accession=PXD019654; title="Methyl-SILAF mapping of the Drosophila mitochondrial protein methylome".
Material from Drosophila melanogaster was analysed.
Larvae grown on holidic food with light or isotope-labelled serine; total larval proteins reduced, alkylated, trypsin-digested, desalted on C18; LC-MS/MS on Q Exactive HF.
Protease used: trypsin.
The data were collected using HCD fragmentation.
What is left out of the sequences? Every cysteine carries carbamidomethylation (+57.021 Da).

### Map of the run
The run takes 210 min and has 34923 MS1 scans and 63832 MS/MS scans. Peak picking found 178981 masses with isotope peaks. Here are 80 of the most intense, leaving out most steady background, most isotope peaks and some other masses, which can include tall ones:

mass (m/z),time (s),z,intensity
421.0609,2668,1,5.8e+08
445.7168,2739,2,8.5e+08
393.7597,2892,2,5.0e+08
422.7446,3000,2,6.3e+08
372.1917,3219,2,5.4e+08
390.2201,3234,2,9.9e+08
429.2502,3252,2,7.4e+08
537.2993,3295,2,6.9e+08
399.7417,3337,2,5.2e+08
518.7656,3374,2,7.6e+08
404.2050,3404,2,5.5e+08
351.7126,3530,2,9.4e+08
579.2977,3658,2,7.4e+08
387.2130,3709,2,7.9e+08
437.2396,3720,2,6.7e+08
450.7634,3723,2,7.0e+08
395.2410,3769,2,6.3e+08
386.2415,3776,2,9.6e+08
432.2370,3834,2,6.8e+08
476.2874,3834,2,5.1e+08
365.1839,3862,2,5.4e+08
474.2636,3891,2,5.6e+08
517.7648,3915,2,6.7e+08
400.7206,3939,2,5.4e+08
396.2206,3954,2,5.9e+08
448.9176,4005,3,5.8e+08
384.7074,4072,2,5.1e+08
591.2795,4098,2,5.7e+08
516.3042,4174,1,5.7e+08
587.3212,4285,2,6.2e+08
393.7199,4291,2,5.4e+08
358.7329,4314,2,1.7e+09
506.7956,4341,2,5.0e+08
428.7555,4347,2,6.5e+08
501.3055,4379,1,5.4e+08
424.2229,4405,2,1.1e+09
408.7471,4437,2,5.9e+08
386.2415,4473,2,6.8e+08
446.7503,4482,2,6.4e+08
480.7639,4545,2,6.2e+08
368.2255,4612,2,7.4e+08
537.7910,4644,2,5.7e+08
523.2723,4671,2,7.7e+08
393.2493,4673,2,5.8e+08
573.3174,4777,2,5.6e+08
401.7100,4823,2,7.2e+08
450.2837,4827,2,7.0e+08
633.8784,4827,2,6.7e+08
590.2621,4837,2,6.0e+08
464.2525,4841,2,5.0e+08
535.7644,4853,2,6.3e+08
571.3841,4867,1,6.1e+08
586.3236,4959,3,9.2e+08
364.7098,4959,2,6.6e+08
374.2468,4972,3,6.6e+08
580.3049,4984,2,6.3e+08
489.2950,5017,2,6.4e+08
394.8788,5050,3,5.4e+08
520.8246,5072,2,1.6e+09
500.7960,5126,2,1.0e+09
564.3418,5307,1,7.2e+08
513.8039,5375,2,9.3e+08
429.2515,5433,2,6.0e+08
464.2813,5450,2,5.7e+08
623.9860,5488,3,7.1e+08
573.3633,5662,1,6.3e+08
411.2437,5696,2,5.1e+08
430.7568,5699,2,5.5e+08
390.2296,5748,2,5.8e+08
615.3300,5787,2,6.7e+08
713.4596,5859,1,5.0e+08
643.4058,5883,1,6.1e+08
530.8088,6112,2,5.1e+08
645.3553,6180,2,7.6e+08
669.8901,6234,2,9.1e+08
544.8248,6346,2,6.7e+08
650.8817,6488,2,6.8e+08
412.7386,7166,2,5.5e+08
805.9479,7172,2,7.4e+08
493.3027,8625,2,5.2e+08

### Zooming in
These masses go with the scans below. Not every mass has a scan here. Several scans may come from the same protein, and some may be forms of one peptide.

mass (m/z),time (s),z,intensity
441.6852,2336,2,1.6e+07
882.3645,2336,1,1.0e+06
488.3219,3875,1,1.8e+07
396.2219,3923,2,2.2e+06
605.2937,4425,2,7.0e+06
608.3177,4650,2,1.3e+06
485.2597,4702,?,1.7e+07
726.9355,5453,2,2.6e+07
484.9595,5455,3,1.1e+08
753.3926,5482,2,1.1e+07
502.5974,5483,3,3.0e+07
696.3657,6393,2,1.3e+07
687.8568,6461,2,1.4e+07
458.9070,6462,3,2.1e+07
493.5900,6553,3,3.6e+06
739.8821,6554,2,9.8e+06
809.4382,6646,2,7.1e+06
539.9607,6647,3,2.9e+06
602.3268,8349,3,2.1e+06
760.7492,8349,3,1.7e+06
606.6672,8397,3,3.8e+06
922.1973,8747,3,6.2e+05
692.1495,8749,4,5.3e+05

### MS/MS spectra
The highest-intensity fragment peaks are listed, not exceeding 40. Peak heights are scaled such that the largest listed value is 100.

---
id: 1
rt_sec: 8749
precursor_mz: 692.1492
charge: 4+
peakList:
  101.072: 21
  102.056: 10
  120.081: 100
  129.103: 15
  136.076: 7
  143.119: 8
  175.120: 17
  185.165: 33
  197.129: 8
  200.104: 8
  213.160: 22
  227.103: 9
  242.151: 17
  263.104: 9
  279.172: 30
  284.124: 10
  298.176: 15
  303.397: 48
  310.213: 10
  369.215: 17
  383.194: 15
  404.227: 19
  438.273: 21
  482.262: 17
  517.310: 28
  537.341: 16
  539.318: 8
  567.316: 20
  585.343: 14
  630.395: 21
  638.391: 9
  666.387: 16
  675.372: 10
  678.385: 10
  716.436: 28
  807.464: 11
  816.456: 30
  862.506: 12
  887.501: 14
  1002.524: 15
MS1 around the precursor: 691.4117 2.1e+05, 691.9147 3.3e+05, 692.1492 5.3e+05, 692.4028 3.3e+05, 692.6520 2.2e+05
Marked peaks:
175.120: y1 +R
404.227: y3 +TQ
517.310: y4 +I
630.395: y5 +L
816.456: y7 +GE
887.501: y8 +A
1002.524: y9 +D
213.160: b2 +VL
310.213: b3 +P
807.464: b8
185.165: a2
200.104: internal AQ
227.103: internal PE
263.104: internal FD
298.176: internal LPS
369.215: internal PSIA
638.391: internal PEVLKA
101.072: Q immonium
102.056: E immonium
120.081: F immonium
Best candidate: VLPSIAPEVLKAVVAQFDAGELITQR at M+1 (highly likely, 90%)

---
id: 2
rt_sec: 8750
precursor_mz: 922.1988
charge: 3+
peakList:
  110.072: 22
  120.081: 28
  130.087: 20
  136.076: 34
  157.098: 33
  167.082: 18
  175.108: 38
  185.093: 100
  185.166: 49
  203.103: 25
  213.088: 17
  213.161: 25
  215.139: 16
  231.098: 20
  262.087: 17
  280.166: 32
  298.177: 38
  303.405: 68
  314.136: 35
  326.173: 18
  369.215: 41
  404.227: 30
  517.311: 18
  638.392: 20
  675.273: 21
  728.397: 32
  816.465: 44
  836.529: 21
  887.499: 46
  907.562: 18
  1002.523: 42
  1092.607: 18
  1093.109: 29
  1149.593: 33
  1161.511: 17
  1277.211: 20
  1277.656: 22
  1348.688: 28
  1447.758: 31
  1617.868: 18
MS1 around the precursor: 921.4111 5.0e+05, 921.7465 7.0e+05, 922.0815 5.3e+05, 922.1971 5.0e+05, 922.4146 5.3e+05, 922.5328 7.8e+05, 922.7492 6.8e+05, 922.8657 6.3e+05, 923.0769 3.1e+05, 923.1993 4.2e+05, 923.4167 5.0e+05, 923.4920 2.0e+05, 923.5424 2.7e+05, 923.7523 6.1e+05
Marked peaks:
404.227: y3 +TQR
517.311: y4 +I
816.465: y7 +GEL
887.499: y8 +A
1002.523: y9 +D
1149.593: y10 +F
1277.656: y11 +Q
1348.688: y12 +A
1447.758: y13 +V
1617.868: y15 +AV
1092.607: y20++
213.161: b2 +VL
185.166: a2
280.166: internal LPS-H2O
298.177: internal LPS
326.173: internal PEV
369.215: internal PSIA
638.392: internal PEVLKA
120.081: F immonium
1093.109: y20++ iso1
Best candidate: VLPSIAPEVLKAVVAQFDAGELITQR (highly likely, 90%)

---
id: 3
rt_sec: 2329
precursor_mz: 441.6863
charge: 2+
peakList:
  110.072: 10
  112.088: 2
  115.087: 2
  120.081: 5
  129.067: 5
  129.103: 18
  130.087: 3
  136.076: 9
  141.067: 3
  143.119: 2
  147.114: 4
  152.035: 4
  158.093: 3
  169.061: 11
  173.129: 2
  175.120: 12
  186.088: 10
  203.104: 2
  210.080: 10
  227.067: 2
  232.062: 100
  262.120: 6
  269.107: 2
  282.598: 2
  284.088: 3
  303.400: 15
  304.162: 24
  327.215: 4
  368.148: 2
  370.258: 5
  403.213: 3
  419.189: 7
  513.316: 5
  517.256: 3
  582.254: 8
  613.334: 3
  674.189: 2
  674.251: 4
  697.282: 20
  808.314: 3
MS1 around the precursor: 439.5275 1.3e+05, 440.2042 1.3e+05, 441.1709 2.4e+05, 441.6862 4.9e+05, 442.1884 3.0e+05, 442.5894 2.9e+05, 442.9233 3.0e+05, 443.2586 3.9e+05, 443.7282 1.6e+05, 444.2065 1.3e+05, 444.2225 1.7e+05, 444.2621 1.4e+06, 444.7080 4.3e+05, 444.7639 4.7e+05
Marked peaks:
175.120: y1 +R
304.162: y2 +E
419.189: y3 +D
582.254: y4 +Y
697.282: y5 +D
186.088: b2 +GQ
808.314: y6-NH3
169.061: b2-NH3
284.088: b3-NH3
158.093: a2
112.088: R-NH3 immonium
136.076: Y immonium
Best candidate: GQDYDER (almost certain, 99%)

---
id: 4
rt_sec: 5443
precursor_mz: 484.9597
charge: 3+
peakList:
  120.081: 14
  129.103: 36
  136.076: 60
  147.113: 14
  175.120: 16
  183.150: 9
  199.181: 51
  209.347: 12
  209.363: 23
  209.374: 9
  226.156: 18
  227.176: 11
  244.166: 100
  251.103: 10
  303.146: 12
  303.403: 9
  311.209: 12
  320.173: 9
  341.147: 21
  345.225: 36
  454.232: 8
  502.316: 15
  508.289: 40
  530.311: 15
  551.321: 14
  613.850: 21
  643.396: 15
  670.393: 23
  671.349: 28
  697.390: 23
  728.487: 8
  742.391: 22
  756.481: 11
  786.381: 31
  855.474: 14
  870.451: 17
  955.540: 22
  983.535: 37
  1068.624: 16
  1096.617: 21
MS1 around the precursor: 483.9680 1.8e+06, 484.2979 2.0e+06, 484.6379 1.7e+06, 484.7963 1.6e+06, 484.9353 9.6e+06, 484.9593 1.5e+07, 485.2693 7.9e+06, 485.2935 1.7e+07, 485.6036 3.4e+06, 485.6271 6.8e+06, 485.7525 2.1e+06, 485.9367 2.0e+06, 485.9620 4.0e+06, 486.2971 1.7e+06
Marked peaks:
147.113: y1 +K
244.166: y2 +P
697.390: y6
613.850: y10++
670.393: y11++ +L
227.176: b2 +IL
643.396: b5 +YRP
756.481: b6 +I
1096.617: b9 +PDQ
129.103: y1-H2O
226.156: y2-H2O
199.181: a2
728.487: a6
1068.624: a9
341.147: internal PDQ
454.232: internal IPDQ
530.311: internal LYRP
136.076: Y immonium
Best candidate: ILYRPIPDQLPK (almost certain, 99%)

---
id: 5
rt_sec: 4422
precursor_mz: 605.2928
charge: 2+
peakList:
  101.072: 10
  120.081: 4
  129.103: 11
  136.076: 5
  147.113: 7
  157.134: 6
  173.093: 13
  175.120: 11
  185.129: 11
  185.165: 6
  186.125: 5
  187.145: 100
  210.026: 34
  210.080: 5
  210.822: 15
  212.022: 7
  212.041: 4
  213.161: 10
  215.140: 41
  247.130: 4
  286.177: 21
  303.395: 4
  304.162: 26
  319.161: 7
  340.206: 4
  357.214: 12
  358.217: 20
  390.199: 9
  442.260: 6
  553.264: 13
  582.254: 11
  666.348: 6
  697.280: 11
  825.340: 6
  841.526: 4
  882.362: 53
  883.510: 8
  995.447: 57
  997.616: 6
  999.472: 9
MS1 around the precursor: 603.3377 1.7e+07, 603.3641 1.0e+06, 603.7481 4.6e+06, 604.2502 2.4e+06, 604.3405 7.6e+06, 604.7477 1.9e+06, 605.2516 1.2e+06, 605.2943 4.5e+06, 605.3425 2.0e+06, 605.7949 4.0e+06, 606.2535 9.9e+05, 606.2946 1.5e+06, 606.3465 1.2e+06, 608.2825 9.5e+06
Relative to scan 3, this peptide measures about 327.21 Da heavier. Recurring here: scan 3's y1, y2, y4 and y5.
Marked peaks:
175.120: y1 +R
304.162: y2 +E
582.254: y4 +YD
697.280: y5 +D
825.340: y6 +Q
882.362: y7 +G
995.447: y8 +L
215.140: b2 +TI
187.145: a2
101.072: Q immonium
136.076: Y immonium
Best candidate: TILGQDYDER (almost certain, 99%)

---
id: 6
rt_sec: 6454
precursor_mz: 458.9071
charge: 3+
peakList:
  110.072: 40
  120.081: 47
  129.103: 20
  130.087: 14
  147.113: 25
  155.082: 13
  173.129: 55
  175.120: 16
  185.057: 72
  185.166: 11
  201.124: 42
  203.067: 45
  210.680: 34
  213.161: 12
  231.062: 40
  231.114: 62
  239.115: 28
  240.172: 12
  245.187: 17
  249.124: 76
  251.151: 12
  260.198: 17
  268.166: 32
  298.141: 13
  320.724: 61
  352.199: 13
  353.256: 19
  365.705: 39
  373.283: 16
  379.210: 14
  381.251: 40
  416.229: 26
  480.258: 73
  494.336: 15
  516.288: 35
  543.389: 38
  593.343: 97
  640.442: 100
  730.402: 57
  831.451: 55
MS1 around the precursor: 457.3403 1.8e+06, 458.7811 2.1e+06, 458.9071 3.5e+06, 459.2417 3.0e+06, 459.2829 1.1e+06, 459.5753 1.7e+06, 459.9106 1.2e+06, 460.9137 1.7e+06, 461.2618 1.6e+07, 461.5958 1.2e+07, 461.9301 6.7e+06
Marked peaks:
175.120: y1 +R
379.210: y3 +FG
480.258: y4 +T
593.343: y5 +L
730.402: y6 +H
365.705: y6++
831.451: y7 +T
416.229: y7++
516.288: y9++ +SL
231.062: b2 +DD
203.067: a2
173.129: internal IS-CO
201.124: internal IS
231.114: internal TF-H2O
239.115: internal TH
249.124: internal TF
251.151: internal HL
352.199: internal LTH
110.072: H immonium
120.081: F immonium
Best candidate: DDISLTHLTFGR (almost certain, 99%)

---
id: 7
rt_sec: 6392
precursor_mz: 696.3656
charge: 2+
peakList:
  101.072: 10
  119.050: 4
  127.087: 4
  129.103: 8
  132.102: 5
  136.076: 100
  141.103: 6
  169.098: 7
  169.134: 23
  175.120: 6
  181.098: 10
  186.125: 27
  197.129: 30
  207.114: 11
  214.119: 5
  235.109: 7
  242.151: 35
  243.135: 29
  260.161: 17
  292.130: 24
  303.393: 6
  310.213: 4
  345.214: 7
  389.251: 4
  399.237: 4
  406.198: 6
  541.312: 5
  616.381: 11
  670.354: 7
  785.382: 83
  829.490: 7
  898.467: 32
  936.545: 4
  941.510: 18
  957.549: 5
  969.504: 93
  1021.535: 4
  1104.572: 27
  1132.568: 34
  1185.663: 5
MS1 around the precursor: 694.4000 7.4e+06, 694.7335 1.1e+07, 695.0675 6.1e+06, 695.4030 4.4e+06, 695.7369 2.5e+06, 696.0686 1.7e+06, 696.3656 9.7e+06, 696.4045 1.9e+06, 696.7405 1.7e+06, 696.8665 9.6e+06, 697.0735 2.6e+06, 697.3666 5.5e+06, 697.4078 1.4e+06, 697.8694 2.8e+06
Marked peaks:
132.102: y1 +L
260.161: y2 +Q
399.237: b3 +RIE
541.312: b5 +AA
670.354: b6 +E
785.382: b7 +D
898.467: b8 +I
969.504: b9 +A
1132.568: b10 +Y
242.151: y2-H2O
243.135: y2-NH3
406.198: y3-NH3
941.510: a9
1104.572: a10
207.114: internal AY-CO
235.109: internal AY
292.130: internal YQ
101.072: Q immonium
136.076: Y immonium
Best candidate: RIEAAEDIAYQL (almost certain, 99%)

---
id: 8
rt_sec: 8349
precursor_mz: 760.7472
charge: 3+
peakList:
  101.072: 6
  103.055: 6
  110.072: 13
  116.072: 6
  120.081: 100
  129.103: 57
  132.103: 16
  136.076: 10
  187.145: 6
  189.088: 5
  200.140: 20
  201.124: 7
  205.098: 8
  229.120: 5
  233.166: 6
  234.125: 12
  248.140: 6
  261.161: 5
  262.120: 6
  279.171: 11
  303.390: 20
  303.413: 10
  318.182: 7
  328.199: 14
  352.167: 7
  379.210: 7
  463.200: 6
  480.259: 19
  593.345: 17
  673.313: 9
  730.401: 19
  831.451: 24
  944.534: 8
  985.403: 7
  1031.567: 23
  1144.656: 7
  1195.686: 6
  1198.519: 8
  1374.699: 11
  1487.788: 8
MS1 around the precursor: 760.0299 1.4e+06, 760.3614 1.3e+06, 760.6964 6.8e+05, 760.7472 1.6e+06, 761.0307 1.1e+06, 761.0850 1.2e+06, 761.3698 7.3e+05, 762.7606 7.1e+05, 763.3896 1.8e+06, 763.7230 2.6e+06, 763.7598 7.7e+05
Marked peaks:
379.210: y3 +FGR
480.259: y4 +T
593.345: y5 +L
730.401: y6 +H
831.451: y7 +T
944.534: y8 +L
1031.567: y9 +S
1144.656: y10 +I
1374.699: y12 +DD
1487.788: y13 +L
200.140: b2 +AK
328.199: b3 +Q
201.124: internal IS
205.098: internal FG
229.120: internal LD
233.166: internal FI-CO
261.161: internal FI
318.182: internal GFI
352.167: internal FGF
101.072: Q immonium
110.072: H immonium
120.081: F immonium
Best candidate: AKQFGFILDDISLTHLTFGR at M+1 (almost certain, 99%)

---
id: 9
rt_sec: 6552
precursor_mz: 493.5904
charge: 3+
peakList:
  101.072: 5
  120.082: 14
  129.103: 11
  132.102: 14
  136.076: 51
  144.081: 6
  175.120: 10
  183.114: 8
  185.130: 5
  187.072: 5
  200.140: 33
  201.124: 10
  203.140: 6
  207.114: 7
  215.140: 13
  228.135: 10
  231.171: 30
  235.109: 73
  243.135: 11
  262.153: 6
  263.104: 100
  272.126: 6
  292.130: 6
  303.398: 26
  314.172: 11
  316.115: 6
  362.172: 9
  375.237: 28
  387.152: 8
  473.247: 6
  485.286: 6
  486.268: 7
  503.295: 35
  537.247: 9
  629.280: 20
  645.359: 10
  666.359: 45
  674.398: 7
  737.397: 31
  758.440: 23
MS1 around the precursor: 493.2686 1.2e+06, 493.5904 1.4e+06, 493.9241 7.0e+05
Marked peaks:
175.120: y1 +R
262.153: y2 +S
375.237: y3 +L
503.295: y4 +Q
666.359: y5 +Y
737.397: y6 +A
243.135: b2 +IE
314.172: b3 +A
629.280: b6 +AED
485.286: y4-H2O
486.268: y4-NH3
215.140: a2
272.126: internal EAA
316.115: internal AED
387.152: internal AAED
101.072: Q immonium
136.076: Y immonium
Best candidate: IEAAEDIAYQLSR (almost certain, 99%)

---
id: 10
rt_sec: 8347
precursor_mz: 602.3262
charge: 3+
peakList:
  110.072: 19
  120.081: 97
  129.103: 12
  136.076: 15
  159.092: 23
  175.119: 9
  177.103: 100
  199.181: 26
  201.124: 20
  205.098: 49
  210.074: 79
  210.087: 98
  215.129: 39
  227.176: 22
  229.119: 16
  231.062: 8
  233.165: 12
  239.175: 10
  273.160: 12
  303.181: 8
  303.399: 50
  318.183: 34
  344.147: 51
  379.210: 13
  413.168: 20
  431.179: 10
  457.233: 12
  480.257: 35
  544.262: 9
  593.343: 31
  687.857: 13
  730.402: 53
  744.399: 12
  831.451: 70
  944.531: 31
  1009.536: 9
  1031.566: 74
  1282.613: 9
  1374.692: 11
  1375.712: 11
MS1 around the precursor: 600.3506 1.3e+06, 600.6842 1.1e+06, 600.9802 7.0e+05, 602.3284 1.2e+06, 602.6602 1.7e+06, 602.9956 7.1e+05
Against scan 6, this peptide measures about 430.26 Da heavier. The peaks in common include that scan's y1, y3, y4, y5, y6 and y7.
Marked peaks:
175.119: y1 +R
379.210: y3 +FG
480.257: y4 +T
593.343: y5 +L
730.402: y6 +H
831.451: y7 +T
944.531: y8 +L
1031.566: y9 +S
687.857: y12++ +DDI
744.399: y13++ +L
205.098: b2 +GF
318.183: b3 +I
177.103: a2
199.181: internal IL-CO
201.124: internal IS
227.176: internal IL
229.119: internal LD
231.062: internal DD
344.147: internal LDD
431.179: internal DDIS
457.233: internal ILDD
110.072: H immonium
120.081: F immonium
Best candidate: GFILDDISLTHLTFGR (almost certain, 99%)

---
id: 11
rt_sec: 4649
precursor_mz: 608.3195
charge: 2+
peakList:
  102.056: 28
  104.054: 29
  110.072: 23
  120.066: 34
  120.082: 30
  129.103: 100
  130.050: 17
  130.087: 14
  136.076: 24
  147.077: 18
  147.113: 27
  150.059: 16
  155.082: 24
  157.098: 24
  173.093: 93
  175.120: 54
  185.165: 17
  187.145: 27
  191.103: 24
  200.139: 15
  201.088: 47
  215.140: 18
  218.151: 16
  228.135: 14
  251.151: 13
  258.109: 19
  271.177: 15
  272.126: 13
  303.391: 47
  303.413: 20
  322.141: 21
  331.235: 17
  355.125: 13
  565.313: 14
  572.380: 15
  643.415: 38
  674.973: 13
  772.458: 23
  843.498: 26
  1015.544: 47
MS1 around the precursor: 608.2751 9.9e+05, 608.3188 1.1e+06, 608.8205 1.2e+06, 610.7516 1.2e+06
Marked peaks:
147.113: y1 +K
218.151: y2 +A
331.235: y3 +L
572.380: y6 +AGL
643.415: y7 +A
772.458: y8 +E
843.498: y9 +A
1015.544: y11 +GD
201.088: b2 +AE
258.109: b3 +G
129.103: y1-H2O
130.087: y1-NH3
200.139: y2-H2O
355.125: b4-H2O
173.093: a2
272.126: internal AEA
102.056: E immonium
Best candidate: AEGDAEAAGLLAK (almost certain, 99%)

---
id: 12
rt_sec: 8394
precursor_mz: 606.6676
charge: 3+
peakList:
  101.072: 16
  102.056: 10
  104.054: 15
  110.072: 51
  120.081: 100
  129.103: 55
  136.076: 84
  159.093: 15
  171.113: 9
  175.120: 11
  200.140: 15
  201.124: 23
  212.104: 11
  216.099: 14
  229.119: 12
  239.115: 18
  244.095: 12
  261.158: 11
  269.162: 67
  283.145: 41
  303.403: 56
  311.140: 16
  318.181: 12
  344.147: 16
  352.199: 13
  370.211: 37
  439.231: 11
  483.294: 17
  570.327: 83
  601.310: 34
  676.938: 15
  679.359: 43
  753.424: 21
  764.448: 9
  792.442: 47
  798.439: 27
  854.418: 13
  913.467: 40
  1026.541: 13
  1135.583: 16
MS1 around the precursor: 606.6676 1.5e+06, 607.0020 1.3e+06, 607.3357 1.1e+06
Marked peaks:
269.162: y2 +HL
370.211: y3 +T
483.294: y4 +L
570.327: y5 +S
798.439: y7 +DI
913.467: y8 +D
1026.541: y9 +L
200.140: b2 +AK
679.359: b6
792.442: b7 +I
1135.583: b10 +LDD
352.199: y3-H2O
764.448: a7
201.124: internal IS
229.119: internal LD
239.115: internal TH
261.158: internal FI
318.181: internal GFI
344.147: internal LDD
439.231: internal SLTH
101.072: Q immonium
110.072: H immonium
120.081: F immonium
Best candidate: AKQFGFILDDISLTHL (almost certain, 99%)

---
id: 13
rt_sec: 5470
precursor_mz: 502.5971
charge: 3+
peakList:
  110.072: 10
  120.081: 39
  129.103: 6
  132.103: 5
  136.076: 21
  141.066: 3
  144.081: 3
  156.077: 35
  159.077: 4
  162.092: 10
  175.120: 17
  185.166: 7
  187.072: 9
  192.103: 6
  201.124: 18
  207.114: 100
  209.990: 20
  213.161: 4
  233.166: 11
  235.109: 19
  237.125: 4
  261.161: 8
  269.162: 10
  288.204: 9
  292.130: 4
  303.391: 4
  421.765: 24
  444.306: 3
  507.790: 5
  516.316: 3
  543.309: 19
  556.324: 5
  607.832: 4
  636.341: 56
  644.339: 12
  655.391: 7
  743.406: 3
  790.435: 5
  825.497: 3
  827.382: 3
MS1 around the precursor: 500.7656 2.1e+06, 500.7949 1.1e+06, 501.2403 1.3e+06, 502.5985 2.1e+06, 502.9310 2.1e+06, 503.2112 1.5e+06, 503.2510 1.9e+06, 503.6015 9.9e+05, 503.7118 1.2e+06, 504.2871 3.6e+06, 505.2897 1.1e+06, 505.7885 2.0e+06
Marked peaks:
175.120: y1 +R
444.306: y3 +LR
421.765: y7++
507.790: y9++ +GD
543.309: y10++ +A
607.832: y11++ +E
636.341: y12++ +G
235.109: b2 +SF
292.130: b3 +G
556.324: y4-NH3
655.391: y5-NH3
825.497: y7-NH3
207.114: a2
159.077: internal GE-CO
185.166: internal LV-CO
187.072: internal GE
213.161: internal LV
120.081: F immonium
Best candidate: SFGEAGDGLVELRR (almost certain, 99%)

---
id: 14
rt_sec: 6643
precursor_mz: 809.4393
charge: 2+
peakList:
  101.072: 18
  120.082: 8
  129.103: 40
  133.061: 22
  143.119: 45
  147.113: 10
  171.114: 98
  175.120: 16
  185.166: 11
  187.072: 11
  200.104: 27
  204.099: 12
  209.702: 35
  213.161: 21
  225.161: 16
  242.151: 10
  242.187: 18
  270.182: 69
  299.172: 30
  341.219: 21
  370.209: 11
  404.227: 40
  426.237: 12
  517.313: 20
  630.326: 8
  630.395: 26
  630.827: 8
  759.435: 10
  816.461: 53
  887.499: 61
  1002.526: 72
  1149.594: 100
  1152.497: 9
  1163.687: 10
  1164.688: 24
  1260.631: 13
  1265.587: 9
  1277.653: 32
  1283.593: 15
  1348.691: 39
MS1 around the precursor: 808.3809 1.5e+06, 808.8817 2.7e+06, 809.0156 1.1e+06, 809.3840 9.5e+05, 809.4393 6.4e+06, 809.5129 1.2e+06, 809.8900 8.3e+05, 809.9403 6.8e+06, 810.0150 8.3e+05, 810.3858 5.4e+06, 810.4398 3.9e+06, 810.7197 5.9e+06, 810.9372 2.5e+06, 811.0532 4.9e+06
Compared with scan 2, the neutral mass is about 1146.71 Da lighter. The peaks in common include that scan's y3, y4, y7, y8, y9, y10, y11 and y12.
Marked peaks:
175.120: y1 +R
404.227: y3 +TQ
517.313: y4 +I
630.395: y5 +L
759.435: y6 +E
816.461: y7 +G
887.499: y8 +A
1002.526: y9 +D
1149.594: y10 +F
1277.653: y11 +Q
1348.691: y12 +A
171.114: b2 +AV
270.182: b3 +V
341.219: b4 +A
1260.631: y11-NH3
630.326: y11-H2O++
143.119: a2
242.187: a3
187.072: internal DA
200.104: internal AQ
299.172: internal VAQ
101.072: Q immonium
120.082: F immonium
630.827: y11-H2O++ iso1
Best candidate: AVVAQFDAGELITQR (almost certain, 99%)

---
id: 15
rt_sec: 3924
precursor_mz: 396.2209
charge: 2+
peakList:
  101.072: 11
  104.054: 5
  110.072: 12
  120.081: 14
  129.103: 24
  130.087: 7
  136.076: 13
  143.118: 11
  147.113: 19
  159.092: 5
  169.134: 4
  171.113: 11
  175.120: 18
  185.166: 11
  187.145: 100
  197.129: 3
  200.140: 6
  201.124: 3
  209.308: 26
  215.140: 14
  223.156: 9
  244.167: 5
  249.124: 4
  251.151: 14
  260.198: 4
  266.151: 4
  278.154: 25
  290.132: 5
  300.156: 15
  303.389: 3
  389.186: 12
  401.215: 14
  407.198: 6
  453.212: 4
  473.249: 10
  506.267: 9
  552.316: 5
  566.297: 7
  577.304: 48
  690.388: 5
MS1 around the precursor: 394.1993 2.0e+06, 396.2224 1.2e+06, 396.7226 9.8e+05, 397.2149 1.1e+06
Marked peaks:
147.113: y1 +K
278.154: y2 +M
407.198: y3 +E
506.267: y4 +V
577.304: y5 +A
690.388: y6 +L
215.140: b2 +TL
129.103: y1-H2O
130.087: y1-NH3
389.186: y3-H2O
197.129: b2-H2O
187.145: a2
143.118: internal AV-CO
171.113: internal AV
300.156: internal AVE
104.054: M immonium
Best candidate: TLAVEMK (almost certain, 99%)

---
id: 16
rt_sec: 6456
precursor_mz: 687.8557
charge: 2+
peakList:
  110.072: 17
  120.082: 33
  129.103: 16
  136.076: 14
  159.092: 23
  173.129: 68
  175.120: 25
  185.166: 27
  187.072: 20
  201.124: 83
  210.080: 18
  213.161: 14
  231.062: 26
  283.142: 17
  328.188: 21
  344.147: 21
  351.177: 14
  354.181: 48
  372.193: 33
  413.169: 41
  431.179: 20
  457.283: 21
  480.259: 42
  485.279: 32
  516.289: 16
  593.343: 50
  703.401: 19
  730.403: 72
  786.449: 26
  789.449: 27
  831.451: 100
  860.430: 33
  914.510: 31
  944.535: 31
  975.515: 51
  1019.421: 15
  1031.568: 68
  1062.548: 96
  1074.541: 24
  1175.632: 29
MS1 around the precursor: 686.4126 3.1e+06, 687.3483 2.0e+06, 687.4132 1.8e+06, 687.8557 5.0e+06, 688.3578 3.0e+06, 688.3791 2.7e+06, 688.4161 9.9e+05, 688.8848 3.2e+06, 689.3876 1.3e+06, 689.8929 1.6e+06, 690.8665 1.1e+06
The same neutral mass as scan 6, at another charge and at about the same time. Shared peaks include that scan's b2, y1, y4, y5, y6, y7 and y9++.
Marked peaks:
175.120: y1 +R
480.259: y4 +TFG
593.343: y5 +L
730.403: y6 +H
831.451: y7 +T
944.535: y8 +L
1031.568: y9 +S
516.289: y9++
231.062: b2 +DD
344.147: b3 +I
431.179: b4 +S
413.169: b4-H2O
173.129: internal IS-CO
201.124: internal IS
110.072: H immonium
120.082: F immonium
Best candidate: DDISLTHLTFGR (almost certain, 99%)

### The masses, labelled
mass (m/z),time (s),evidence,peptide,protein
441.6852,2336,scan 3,GQDYDER,Phb1
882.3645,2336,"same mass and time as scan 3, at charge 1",GQDYDER,Phb1
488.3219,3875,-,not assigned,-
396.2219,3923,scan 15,TLAVEMK,Phb1
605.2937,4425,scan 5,TILGQDYDER,Phb1
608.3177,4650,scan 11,AEGDAEAAGLLAK,Phb1
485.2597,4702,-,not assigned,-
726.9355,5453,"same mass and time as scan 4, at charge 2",ILYRPIPDQLPK,Phb1
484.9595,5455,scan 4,ILYRPIPDQLPK,Phb1
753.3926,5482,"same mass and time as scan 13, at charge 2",SFGEAGDGLVELRR,Phb1
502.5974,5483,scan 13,SFGEAGDGLVELRR,Phb1
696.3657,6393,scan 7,RIEAAEDIAYQL,Phb1
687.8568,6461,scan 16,DDISLTHLTFGR,Phb1
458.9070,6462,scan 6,DDISLTHLTFGR,Phb1
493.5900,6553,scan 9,IEAAEDIAYQLSR,Phb1
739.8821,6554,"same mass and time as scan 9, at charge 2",IEAAEDIAYQLSR,Phb1
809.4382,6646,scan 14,AVVAQFDAGELITQR,Phb1
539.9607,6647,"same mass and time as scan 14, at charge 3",AVVAQFDAGELITQR,Phb1
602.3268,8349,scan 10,GFILDDISLTHLTFGR,Phb1
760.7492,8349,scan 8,AKQFGFILDDISLTHLTFGR at M+1,Phb1
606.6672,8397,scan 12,AKQFGFILDDISLTHL,Phb1
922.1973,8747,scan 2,VLPSIAPEVLKAVVAQFDAGELITQR,Phb1
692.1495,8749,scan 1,VLPSIAPEVLKAVVAQFDAGELITQR at M+1,Phb1

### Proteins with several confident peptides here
- Scans 1, 2, 3, 4, 5, 6, 7, 8, 9, 10, 11, 12, 13, 14, 15 and 16: 14 peptides of Prohibitin 1 (Phb1, P24156). These scans cover residues 94-105, 108-143, 158-177, 180-186 and 214-253 of its 276 residues.